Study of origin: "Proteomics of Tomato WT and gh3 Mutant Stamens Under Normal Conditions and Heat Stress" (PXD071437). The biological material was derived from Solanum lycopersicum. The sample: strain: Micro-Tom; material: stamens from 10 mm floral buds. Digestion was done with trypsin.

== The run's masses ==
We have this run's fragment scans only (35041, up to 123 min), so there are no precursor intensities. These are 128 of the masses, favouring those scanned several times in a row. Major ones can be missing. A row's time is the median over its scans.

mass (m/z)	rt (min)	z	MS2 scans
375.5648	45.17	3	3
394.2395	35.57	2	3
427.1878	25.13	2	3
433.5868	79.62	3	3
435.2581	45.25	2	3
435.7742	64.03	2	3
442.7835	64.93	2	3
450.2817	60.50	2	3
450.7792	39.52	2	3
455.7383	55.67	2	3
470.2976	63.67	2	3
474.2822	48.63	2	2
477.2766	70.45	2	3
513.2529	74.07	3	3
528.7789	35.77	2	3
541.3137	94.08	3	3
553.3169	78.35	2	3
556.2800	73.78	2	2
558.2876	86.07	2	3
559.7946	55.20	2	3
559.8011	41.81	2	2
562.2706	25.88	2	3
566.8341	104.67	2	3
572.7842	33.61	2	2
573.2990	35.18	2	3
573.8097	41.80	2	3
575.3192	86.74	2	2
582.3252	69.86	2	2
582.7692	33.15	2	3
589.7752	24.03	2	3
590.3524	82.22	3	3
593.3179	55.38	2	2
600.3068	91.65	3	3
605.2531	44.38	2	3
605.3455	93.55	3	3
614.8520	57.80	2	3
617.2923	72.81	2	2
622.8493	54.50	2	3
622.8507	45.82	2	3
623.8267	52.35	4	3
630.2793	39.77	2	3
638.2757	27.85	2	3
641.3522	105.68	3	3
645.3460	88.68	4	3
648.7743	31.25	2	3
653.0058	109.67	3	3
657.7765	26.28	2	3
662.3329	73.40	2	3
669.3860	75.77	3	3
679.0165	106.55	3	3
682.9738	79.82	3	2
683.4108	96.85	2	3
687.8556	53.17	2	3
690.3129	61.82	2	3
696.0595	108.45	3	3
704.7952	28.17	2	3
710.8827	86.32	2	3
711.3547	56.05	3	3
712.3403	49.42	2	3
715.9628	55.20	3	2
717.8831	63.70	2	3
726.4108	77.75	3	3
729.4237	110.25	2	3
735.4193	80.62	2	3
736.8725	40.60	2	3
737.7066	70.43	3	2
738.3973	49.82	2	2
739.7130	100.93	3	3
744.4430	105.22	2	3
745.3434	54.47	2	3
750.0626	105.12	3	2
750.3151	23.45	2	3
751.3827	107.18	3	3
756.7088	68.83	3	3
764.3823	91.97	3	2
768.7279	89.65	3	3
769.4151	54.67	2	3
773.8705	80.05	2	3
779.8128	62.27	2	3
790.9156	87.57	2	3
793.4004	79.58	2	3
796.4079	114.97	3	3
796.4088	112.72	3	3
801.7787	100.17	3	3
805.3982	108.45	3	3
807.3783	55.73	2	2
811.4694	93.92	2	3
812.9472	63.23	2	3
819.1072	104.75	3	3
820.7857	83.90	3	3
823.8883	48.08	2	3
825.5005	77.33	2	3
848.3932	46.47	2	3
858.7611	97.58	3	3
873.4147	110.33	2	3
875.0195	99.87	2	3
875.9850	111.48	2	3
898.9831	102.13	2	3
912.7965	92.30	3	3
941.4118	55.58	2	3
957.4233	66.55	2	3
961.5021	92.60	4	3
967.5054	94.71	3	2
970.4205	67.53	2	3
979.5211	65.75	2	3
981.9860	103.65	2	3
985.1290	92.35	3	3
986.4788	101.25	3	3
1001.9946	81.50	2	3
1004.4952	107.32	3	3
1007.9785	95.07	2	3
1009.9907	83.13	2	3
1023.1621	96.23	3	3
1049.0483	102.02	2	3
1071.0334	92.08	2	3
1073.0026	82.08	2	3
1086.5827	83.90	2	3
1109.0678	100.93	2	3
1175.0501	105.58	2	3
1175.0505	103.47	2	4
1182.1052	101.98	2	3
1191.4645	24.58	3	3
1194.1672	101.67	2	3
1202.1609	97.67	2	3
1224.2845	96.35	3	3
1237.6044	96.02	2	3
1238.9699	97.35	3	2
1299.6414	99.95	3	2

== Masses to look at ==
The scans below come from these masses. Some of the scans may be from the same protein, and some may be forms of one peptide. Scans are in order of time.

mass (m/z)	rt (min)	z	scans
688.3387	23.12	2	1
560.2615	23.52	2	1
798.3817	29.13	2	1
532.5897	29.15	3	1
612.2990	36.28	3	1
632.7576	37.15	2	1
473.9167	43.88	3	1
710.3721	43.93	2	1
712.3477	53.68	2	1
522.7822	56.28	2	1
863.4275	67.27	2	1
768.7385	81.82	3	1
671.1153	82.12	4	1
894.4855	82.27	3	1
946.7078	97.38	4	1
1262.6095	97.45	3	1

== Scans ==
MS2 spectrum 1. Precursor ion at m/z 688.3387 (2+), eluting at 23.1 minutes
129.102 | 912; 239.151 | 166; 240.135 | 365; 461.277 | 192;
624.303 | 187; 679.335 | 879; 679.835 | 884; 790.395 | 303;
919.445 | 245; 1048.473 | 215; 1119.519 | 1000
Candidate peptides:
  QKAEEEAESGGLK	confident, 99%
Source protein: Calnexin-like protein (LeCNX61.0, Q4W5U7)
Peak identities: 1119.52: y11, 129.10: y1-H2O, 679.84: precursor-NH3++, 679.34: precursor-H2O++, 240.14: b2-NH3, 790.40: y8, 919.45: y9, 1048.47: y10, 461.28: y5, 624.30: y12++, 239.15: b2-H2O

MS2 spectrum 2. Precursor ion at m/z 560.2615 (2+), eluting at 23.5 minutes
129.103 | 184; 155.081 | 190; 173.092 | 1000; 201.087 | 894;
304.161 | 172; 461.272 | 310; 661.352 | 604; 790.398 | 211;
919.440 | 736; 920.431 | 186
Against scan 1, this peptide measures about 256.15 Da lighter. Recurring here: that scan's y5, y8 and y9.
Candidate peptides:
  AEEEAESGGLK	fairly confident, 90%
Source protein: Calnexin-like protein (LeCNX61.0, Q4W5U7)
Peak identities: 173.09: a2, 201.09: b2, 919.44: y9, 661.35: y7, 461.27: y5, 790.40: y8, 129.10: y1-H2O

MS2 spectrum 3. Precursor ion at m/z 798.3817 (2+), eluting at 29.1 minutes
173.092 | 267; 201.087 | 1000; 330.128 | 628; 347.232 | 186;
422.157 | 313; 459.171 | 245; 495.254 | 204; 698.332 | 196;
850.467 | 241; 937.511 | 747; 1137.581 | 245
Relative to scan 2, this peptide measures about 476.24 Da heavier. The peaks in common include that scan's b2. Shifted by that mass: scan 2's y5 to 937.51 (y9 here), y7 to 1137.58 (y11 here).
Candidate peptides:
  AEEEAESGGLKGYQK	fairly confident, 90%
Source protein: Calnexin-like protein (LeCNX61.0, Q4W5U7)
Peak identities: 201.09: b2, 937.51: y9, 330.13: b3, 173.09: a2, 1137.58: y11, 459.17: b4, 850.47: y8, 495.25: y4, 698.33: y13++

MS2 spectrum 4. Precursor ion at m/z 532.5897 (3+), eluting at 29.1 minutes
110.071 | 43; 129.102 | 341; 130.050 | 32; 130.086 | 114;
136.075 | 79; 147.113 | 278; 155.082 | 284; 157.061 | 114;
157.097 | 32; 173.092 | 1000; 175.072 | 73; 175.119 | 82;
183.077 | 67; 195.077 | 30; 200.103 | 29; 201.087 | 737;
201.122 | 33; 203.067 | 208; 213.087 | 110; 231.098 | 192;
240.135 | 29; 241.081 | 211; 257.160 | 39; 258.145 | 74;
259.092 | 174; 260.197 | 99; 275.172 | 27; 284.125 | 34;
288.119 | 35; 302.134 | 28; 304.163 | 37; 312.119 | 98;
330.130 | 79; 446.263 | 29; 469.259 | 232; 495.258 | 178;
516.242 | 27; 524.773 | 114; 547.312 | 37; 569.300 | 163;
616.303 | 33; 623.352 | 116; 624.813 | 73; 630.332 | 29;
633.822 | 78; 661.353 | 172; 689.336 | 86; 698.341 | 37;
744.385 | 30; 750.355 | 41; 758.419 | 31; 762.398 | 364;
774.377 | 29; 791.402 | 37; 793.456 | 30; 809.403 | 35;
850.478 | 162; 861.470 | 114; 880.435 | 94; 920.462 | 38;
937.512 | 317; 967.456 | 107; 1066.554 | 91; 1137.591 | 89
Same neutral mass as scan 3, at another charge and at about the same time. Recurring here: scan 3's b2, b3, y4, y8, y9, y11 and y13++.
Candidate peptides:
  AEEEAESGGLKGYQK	confident, 99%
Source protein: Calnexin-like protein (LeCNX61.0, Q4W5U7)
Peak identities: 173.09: a2, 201.09: b2, 129.10: y1-H2O, 937.51: y9, 147.11: y1, 469.26: y9++, 241.08: int EE-H2O, 231.10: int EE-CO, 495.26: y4, 259.09: int EE, 569.30: y11++, 850.48: y8, 623.35: y5, 130.09: y1-NH3, 524.77: y10-H2O++, 312.12: b3-H2O, 1066.55: y10, 1137.59: y11, 689.34: y13-H2O++, 136.08: imm(Y), 330.13: b3, 633.82: y12++, 258.15: y2-NH3, 624.81: y12-H2O++, 183.08: b2-H2O, 257.16: y2-H2O, 698.34: y13++, 288.12: int AES, 793.46: y7, 302.13: a3, 275.17: y2

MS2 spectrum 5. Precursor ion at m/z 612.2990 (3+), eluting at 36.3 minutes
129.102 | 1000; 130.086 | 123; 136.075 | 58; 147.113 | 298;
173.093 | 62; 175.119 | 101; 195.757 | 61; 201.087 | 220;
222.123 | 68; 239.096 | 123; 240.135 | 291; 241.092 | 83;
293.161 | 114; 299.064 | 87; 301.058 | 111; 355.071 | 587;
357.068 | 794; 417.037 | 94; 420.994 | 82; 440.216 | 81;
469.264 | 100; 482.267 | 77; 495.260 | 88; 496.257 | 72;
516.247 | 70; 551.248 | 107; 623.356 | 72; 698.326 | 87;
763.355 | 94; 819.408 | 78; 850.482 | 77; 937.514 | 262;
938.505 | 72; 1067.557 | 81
Against scan 3, this peptide measures about 239.13 Da heavier. The peaks in common include that scan's y4, y8 and y9. Shifted by that mass: scan 3's b2 to 440.22 (b4 here).
Candidate peptides:
  (-17.03)-QKAEEEAESGGLKGYQK	fairly confident, 90%
Source protein: Calnexin-like protein (LeCNX61.0, Q4W5U7)
Peak identities: 129.10: y1-H2O, 147.11: y1, 240.14: b2, 937.51: y9, 130.09: y1-NH3, 293.16: b3-H2O, 551.25: b5-H2O, 469.26: y9++, 495.26: y4, 440.22: b4, 850.48: y8, 623.36: y5, 222.12: b2-H2O, 136.08: imm(Y)

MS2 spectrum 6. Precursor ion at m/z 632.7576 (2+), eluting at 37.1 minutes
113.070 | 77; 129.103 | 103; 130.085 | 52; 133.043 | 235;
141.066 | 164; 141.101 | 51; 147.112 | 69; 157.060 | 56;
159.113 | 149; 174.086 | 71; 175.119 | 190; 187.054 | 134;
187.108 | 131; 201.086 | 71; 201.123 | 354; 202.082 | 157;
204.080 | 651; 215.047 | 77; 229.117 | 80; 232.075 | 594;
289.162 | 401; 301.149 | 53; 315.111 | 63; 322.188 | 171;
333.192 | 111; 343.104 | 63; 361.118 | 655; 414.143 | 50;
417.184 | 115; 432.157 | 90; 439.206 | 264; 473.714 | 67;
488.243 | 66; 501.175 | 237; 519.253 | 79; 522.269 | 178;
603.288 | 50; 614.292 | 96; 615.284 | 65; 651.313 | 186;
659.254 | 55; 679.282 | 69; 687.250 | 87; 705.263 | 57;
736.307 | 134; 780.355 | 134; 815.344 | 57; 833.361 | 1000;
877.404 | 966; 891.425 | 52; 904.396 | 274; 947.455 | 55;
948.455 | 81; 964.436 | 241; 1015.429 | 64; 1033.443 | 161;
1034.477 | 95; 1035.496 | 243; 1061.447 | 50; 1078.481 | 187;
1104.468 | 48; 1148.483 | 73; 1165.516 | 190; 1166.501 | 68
Candidate peptides:
  C(+57.02)AEAPGC(+57.02)GEWK	confident, 99%
Source protein: Calnexin-like protein (LeCNX61.0, Q4W5U7)
Peak identities: 833.36: y7, 361.12: b3, 204.08: a2, 232.08: b2, 904.40: y8, 501.18: int PGC(+57.02)GE, 133.04: a1, 1033.44: y9, 736.31: y6, 417.18: y7++, 333.19: y2, 129.10: y1-H2O, 432.16: b4, 687.25: int PGC(+57.02)GEW, 519.25: y4, 201.09: int AE, 679.28: y5, 147.11: y1, 1015.43: y9-H2O, 343.10: b3-H2O, 315.11: int PGC(+57.02), 815.34: y7-H2O, 130.09: y1-NH3, 414.14: b4-H2O, 1104.47: y10
Probable second peptide in the scan: VSNSPEEAEFR [z=2] - 175.12: y1, 187.11: b2, 301.15: b3, 322.19: y2, 522.27: y4, 651.31: y5, 780.36: y6, 877.40: y7, 964.44: y8, 1078.48: y9, 1165.52: y10

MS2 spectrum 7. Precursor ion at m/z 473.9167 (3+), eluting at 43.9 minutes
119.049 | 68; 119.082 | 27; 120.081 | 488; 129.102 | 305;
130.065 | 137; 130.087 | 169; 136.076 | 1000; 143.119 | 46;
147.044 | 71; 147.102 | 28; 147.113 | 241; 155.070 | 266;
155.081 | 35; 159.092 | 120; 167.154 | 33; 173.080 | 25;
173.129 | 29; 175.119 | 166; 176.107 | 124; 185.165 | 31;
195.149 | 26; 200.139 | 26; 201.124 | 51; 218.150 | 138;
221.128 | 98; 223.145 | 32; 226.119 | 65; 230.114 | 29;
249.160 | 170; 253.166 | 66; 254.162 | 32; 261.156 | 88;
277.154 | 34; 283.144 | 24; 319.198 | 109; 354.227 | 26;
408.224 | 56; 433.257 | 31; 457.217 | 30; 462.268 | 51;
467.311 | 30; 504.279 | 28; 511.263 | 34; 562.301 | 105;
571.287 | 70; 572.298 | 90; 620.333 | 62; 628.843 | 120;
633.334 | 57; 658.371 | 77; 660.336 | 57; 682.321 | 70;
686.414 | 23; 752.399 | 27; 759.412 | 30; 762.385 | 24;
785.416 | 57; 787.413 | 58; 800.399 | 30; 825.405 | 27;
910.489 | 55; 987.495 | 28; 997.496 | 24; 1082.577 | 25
Candidate peptides:
  YLRPQEAGWTAK	confident, 99%
Source protein: Calnexin-like protein (LeCNX61.0, Q4W5U7)
Peak identities: 136.08: imm(Y), 129.10: y1-H2O, 147.11: y1, 249.16: a2, 130.09: y1-NH3, 218.15: y2, 159.09: imm(W), 628.84: y11++, 319.20: y3, 562.30: y5, 572.30: y10++, 658.37: b5, 226.12: int PQ, 620.33: y11-NH3++, 787.41: b6, 633.33: y6, 201.12: y2-NH3, 511.26: int RPQE, 277.15: b2, 254.16: int RP, 433.26: b3, 759.41: a6, 987.50: y9, 200.14: y2-H2O, 762.39: y7

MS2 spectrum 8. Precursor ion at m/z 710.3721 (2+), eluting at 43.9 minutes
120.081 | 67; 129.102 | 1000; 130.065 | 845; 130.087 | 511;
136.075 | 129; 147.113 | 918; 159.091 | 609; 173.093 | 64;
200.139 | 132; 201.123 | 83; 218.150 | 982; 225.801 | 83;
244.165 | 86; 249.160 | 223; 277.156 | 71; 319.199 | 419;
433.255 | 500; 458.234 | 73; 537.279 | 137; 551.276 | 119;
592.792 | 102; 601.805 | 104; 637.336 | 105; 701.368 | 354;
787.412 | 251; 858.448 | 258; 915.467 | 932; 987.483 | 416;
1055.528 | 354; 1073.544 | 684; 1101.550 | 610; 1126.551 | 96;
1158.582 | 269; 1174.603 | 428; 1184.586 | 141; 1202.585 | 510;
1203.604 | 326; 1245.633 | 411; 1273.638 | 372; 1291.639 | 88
The same neutral mass as scan 7, in a different charge state and at about the same time. Recurring here: that scan's b2, b3, b6, y1, y2, y3 and y9.
Candidate peptides:
  YLRPQEAGWTAK	confident, 99%
Source protein: Calnexin-like protein (LeCNX61.0, Q4W5U7)
Peak identities: 129.10: y1-H2O, 218.15: y2, 915.47: b8, 147.11: y1, 1101.55: b9, 159.09: imm(W), 130.09: y1-NH3, 1202.59: b10, 433.26: b3, 1174.60: a10, 319.20: y3, 987.48: y9, 1245.63: a11, 1273.64: b11, 701.37: precursor-H2O++, 858.45: b7, 787.41: b6, 249.16: a2, 1184.59: b10-H2O, 200.14: y2-H2O, 136.08: imm(Y), 551.28: b9++, 601.81: b10++, 592.79: b10-H2O++, 1126.55: y10-NH3, 201.12: y2-NH3, 458.23: b8++, 277.16: b2, 173.09: int TA

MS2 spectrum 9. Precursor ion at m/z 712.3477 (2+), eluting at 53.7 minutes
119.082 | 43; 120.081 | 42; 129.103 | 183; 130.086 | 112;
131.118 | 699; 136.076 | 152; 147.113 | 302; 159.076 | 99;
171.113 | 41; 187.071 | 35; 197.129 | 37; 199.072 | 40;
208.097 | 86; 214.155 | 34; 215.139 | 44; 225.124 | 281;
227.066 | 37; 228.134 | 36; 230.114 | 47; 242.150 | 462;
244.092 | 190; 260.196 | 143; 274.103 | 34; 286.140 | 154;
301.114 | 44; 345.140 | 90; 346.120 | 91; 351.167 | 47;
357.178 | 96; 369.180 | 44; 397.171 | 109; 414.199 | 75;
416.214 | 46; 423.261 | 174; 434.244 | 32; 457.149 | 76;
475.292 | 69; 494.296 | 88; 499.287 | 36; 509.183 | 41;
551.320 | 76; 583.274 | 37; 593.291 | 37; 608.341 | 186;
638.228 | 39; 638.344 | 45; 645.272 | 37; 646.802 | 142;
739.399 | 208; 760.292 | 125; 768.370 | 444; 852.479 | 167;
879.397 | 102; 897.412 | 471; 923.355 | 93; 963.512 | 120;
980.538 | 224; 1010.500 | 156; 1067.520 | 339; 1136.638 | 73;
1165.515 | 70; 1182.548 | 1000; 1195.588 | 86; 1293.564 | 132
Candidate peptides:
  LQDGLEC(+57.02)GGAYIK	confident, 99%
Source protein: Calnexin-like protein (LeCNX61.0, Q4W5U7)
Peak identities: 1182.55: y11, 897.41: y8, 242.15: b2, 768.37: y7, 1067.52: y10, 147.11: y1, 225.12: b2-NH3, 244.09: int QD, 608.34: y6, 129.10: y1-H2O, 423.26: y3, 1010.50: y9, 286.14: int DGL, 136.08: imm(Y), 260.20: y2, 646.80: y12-H2O++, 130.09: y1-NH3, 397.17: b4-NH3, 879.40: y8-H2O, 357.18: b3, 346.12: int C(+57.02)GGA, 494.30: y4, 551.32: y5, 414.20: b4, 1165.52: y11-NH3, 301.11: int QDG, 171.11: int GL, 214.16: a2

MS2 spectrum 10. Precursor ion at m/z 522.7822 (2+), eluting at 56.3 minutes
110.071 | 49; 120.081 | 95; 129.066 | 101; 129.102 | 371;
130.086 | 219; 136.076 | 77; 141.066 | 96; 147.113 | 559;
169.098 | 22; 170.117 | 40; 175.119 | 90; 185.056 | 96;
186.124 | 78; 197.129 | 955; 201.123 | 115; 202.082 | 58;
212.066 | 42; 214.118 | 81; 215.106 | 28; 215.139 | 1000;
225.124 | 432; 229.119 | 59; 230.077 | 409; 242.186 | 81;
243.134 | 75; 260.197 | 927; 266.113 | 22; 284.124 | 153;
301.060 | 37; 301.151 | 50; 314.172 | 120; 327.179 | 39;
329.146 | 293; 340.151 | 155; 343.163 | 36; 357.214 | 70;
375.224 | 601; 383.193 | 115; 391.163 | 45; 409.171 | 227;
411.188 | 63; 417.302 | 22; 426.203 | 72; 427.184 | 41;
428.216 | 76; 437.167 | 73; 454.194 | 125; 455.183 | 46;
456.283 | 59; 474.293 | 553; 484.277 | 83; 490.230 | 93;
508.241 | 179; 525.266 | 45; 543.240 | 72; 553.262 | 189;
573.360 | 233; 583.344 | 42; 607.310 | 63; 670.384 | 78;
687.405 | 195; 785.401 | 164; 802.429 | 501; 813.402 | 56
Candidate peptides:
  ELDNVVDLK	confident, 99%
Source protein: Calnexin-like protein (LeCNX61.0, Q4W5U7)
Peak identities: 215.14: a2, 260.20: y2, 375.22: y3, 147.11: y1, 474.29: y4, 802.43: y7, 225.12: b2-H2O, 230.08: int DN, 129.10: y1-H2O, 329.15: int DNV, 573.36: y5, 130.09: y1-NH3, 687.41: y6, 553.26: b5-H2O, 785.40: y7-NH3, 340.15: b3-H2O, 454.19: b4-H2O, 314.17: int VVD, 201.12: int LD-CO, 242.19: y2-H2O, 214.12: int NV, 186.12: int NV-CO, 670.38: y6-NH3, 428.22: int DNVV, 243.13: b2, 357.21: y3-H2O, 229.12: int LD, 456.28: y4-H2O, 202.08: int DN-CO, 343.16: int LDN

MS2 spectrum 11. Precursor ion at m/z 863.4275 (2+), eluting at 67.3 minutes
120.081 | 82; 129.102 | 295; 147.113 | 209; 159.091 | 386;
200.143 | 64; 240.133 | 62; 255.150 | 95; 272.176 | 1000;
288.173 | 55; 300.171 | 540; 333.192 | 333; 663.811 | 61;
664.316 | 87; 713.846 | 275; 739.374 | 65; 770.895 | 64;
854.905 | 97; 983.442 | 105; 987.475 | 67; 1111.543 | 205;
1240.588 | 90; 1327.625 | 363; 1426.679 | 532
Candidate peptides:
  WIVSEKEDYSGVWK	confident, 99%
Source protein: Calnexin-like protein (LeCNX61.0, Q4W5U7)
Peak identities: 272.18: a2, 300.17: b2, 1426.68: y12, 159.09: imm(W), 1327.63: y11, 333.19: y2, 129.10: y1-H2O, 713.85: y12++, 147.11: y1, 1111.54: y9, 983.44: y8, 854.91: precursor-NH3++, 1240.59: y10, 664.32: y11++, 987.48: b8, 739.37: y6

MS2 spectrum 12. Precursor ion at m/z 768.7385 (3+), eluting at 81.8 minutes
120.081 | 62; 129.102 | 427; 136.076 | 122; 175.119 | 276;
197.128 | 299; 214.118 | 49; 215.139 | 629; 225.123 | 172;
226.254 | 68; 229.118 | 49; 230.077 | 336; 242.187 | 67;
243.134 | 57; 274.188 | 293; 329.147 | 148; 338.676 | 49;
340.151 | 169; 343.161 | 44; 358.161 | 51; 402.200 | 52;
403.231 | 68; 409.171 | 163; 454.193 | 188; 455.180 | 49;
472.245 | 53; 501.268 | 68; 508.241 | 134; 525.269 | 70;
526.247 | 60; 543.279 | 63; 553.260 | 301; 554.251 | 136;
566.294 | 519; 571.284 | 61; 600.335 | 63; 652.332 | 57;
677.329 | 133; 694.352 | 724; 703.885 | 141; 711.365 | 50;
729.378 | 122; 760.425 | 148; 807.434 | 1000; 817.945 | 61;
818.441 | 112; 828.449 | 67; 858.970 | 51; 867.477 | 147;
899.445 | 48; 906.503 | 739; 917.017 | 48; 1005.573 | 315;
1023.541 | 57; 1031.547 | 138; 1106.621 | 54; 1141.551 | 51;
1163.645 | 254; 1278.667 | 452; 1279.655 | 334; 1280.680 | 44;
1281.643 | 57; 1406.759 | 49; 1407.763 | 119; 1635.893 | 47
Candidate peptides:
  ELDNVVDLKDGTVVLQYEVR	confident, 99%
Source protein: Calnexin-like protein (LeCNX61.0, Q4W5U7)
Peak identities: 807.43: y6, 906.50: y7, 694.35: y5, 215.14: a2, 566.29: y4, 1278.67: y11, 230.08: int DN, 1005.57: y8, 553.26: b5-H2O, 274.19: y2, 175.12: y1, 1163.65: y10, 454.19: b4-H2O, 225.12: b2-H2O, 340.15: b3-H2O, 760.43: y13++, 329.15: int DNV, 867.48: y15++, 703.89: y12++, 1031.55: y18++, 554.25: b5-NH3, 677.33: y5-NH3, 136.08: imm(Y), 818.44: y14++ M+1, 403.23: y3, 242.19: int LK, 571.28: b10++, 817.95: y14++, 1281.64: b12-H2O, 652.33: b6-H2O, 243.13: b2, 1106.62: y9, 402.20: int KDGT, 858.97: y15-NH3++, 358.16: b3, 214.12: int NV, 338.68: y5-H2O++, 1406.76: y12, 229.12: int LD, 455.18: b4-NH3, 917.02: y16++, 343.16: int LDN

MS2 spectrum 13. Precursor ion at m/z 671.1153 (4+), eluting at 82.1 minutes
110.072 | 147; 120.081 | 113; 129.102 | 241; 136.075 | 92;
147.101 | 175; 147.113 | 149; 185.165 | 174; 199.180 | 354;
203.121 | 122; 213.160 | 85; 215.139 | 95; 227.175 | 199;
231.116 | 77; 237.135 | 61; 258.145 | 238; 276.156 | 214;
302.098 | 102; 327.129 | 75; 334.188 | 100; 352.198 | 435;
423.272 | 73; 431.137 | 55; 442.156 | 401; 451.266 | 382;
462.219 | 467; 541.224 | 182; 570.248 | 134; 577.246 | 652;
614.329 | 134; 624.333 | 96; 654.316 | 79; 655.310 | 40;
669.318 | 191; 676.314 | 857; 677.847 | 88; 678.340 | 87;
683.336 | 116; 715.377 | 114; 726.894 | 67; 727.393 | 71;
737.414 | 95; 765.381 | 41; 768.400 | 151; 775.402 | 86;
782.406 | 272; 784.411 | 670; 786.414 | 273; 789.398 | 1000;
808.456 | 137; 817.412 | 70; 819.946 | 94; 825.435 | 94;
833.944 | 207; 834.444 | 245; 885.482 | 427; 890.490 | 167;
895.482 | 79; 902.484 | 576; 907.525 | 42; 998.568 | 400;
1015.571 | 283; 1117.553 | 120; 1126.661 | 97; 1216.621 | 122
Candidate peptides:
  LTHVYTAVLKPDNDVLILVDGEEK	confident, 99%
Source protein: Calnexin-like protein (LeCNX61.0, Q4W5U7)
Peak identities: 789.40: y7, 676.31: y6, 784.41: b14++, 577.25: y5, 902.48: y8, 462.22: y4, 352.20: b3, 885.48: b8, 442.16: int PDND, 998.57: b9, 451.27: b4, 199.18: int LI-CO, 1015.57: y9, 786.41: b7, 834.44: b15++ M+1, 129.10: y1-H2O, 258.15: y2-H2O, 276.16: y2, 833.94: b15++, 227.18: int LI, 541.22: int PDNDV, 185.17: int VL-CO, 890.49: b16++, 768.40: b7-H2O, 147.11: y1, 110.07: imm(H), 614.33: b5, 715.38: b6, 302.10: int DGE, 334.19: b3-H2O, 1126.66: b10, 215.14: b2, 825.44: b15-NH3++, 136.08: imm(Y), 775.40: b14-H2O++, 213.16: int VL, 327.13: int PDN, 423.27: a4, 727.39: b13++ M+1, 726.89: b13++, 237.14: int HV

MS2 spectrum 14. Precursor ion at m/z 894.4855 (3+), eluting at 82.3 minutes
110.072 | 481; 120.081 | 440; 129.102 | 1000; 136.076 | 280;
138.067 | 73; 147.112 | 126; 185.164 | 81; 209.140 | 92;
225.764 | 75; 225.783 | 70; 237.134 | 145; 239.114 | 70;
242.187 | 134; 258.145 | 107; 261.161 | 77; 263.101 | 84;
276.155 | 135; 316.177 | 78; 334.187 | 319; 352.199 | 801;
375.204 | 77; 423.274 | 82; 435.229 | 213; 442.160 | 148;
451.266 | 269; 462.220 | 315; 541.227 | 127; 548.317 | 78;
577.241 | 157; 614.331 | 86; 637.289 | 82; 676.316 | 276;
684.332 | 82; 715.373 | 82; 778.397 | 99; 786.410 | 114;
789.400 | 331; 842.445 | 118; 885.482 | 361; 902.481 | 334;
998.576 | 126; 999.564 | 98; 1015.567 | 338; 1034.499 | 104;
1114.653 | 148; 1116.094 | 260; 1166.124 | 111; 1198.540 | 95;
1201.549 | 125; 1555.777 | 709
The same neutral mass as scan 13, in a different charge state and at about the same time. Recurring here: scan 13's y1, y2, y4, y5, y6, y7, y8 and y9.
Candidate peptides:
  LTHVYTAVLKPDNDVLILVDGEEK	confident, 99%
Source protein: Calnexin-like protein (LeCNX61.0, Q4W5U7)
Peak identities: 129.10: y1-H2O, 352.20: b3, 1555.78: y14, 110.07: imm(H), 885.48: b8, 1015.57: y9, 902.48: y8, 789.40: y7, 334.19: b3-H2O, 462.22: y4, 136.08: imm(Y), 676.32: y6, 451.27: b4, 1116.09: y20++, 577.24: y5, 442.16: int PDND, 237.13: int HV, 276.16: y2, 242.19: int LK, 541.23: int PDNDV, 998.58: b9, 147.11: y1, 842.45: y15++, 786.41: b7, 258.15: y2-H2O, 778.40: y14++, 209.14: int HV-CO, 614.33: b5, 423.27: a4, 715.37: b6, 239.11: int TH

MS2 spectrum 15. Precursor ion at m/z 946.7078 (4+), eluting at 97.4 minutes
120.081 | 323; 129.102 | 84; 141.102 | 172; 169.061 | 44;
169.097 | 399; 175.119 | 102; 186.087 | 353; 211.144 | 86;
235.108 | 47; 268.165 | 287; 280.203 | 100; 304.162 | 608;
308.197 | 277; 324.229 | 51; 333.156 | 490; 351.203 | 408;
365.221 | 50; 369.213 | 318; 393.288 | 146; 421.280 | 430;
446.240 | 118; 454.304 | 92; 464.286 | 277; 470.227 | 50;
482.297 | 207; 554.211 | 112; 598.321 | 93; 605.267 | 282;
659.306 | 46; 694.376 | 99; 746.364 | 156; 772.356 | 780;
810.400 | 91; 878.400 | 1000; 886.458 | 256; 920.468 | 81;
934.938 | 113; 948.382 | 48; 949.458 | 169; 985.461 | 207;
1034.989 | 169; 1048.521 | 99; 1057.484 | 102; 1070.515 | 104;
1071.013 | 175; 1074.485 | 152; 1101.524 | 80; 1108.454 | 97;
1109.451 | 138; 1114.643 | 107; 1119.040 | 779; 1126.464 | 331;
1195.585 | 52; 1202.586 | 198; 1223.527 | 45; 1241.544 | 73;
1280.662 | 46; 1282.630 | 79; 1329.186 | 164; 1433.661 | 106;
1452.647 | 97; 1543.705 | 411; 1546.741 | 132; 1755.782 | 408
Candidate peptides:
  ANFLSSDDFEPPLIPAVTIPDPEDKKPEDWDER picked at isotope +1	confident, 99%
Source protein: Calnexin-like protein (LeCNX61.0, Q4W5U7)
Peak identities: 878.40: y14++, 772.36: y12++, 1119.04: y19++, 304.16: y2, 333.16: b3, 421.28: int PPLI, 1543.71: y12, 1755.78: y14, 169.10: int PA, 186.09: b2, 1126.46: b10, 120.08: imm(F), 369.21: int PAVT, 268.17: int PAV, 605.27: y4, 308.20: int PPL, 886.46: y23+++, 985.46: y16++, 482.30: int PAVTI, 1202.59: y9, 1071.01: y18++ M+1, 141.10: int PA-CO, 1034.99: y17++, 1329.19: y23++, 746.36: y19+++, 1074.49: y8, 1109.45: b10-NH3, 1546.74: b14, 446.24: b4, 934.94: y15++, 554.21: int PDPED, 1433.66: b13, 1070.52: y18++, 175.12: y1, 1108.45: b10-H2O, 598.32: int PEDKK, 211.14: int PL, 324.23: int PLI, 470.23: int PEDK, 1280.66: y22++, 659.31: y10++, 1223.53: b11, 169.06: b2-NH3

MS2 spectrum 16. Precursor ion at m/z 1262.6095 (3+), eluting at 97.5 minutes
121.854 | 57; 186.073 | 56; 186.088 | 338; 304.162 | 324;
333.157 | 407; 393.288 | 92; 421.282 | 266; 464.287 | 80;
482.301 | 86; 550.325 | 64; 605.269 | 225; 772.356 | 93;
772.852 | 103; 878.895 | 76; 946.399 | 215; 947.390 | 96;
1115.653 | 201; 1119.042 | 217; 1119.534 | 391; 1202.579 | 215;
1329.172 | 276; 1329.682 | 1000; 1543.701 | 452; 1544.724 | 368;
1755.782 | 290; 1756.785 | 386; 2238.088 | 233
Candidate peptides:
  ANFLSSDDFEPPLIPAVTIPDPEDKKPEDWDER picked at isotope +3	fairly confident, 90%
Source protein: Calnexin-like protein (LeCNX61.0, Q4W5U7)
Peak identities: 1329.68: y23++ M+1, 1543.70: y12, 333.16: b3, 1119.53: y19++ M+1, 1756.79: y14 M+1, 186.09: b2, 304.16: y2, 1755.78: y14, 1329.17: y23++, 421.28: int PPLI, 605.27: y4, 1119.04: y19++, 946.40: y7, 1202.58: y9, 772.85: y12++ M+1, 772.36: y12++, 482.30: int PAVTI

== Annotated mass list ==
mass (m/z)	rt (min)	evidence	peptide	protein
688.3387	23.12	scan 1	QKAEEEAESGGLK	LeCNX61.0
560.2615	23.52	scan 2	AEEEAESGGLK	LeCNX61.0
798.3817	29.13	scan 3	AEEEAESGGLKGYQK	LeCNX61.0
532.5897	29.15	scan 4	AEEEAESGGLKGYQK	LeCNX61.0
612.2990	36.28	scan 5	(-17.03)-QKAEEEAESGGLKGYQK	LeCNX61.0
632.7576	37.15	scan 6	C(+57.02)AEAPGC(+57.02)GEWK	LeCNX61.0
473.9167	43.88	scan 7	YLRPQEAGWTAK	LeCNX61.0
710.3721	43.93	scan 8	YLRPQEAGWTAK	LeCNX61.0
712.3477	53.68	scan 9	LQDGLEC(+57.02)GGAYIK	LeCNX61.0
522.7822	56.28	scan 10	ELDNVVDLK	LeCNX61.0
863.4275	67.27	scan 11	WIVSEKEDYSGVWK	LeCNX61.0
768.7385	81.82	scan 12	ELDNVVDLKDGTVVLQYEVR	LeCNX61.0
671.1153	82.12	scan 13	LTHVYTAVLKPDNDVLILVDGEEK	LeCNX61.0
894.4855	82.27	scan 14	LTHVYTAVLKPDNDVLILVDGEEK	LeCNX61.0
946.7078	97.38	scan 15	ANFLSSDDFEPPLIPAVTIPDPEDKKPEDWDER picked at isotope +1	LeCNX61.0
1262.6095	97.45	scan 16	ANFLSSDDFEPPLIPAVTIPDPEDKKPEDWDER picked at isotope +3	LeCNX61.0

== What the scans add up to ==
- Scans 1, 2, 3, 4, 5, 6, 7, 8, 9, 10, 11, 12, 13, 14, 15 and 16: 12 peptides of Calnexin-like protein (LeCNX61.0, Q4W5U7). These scans cover residues 45-58, 84-128, 181-204, 207-239, 309-319 and 414-430 of its 538 residues.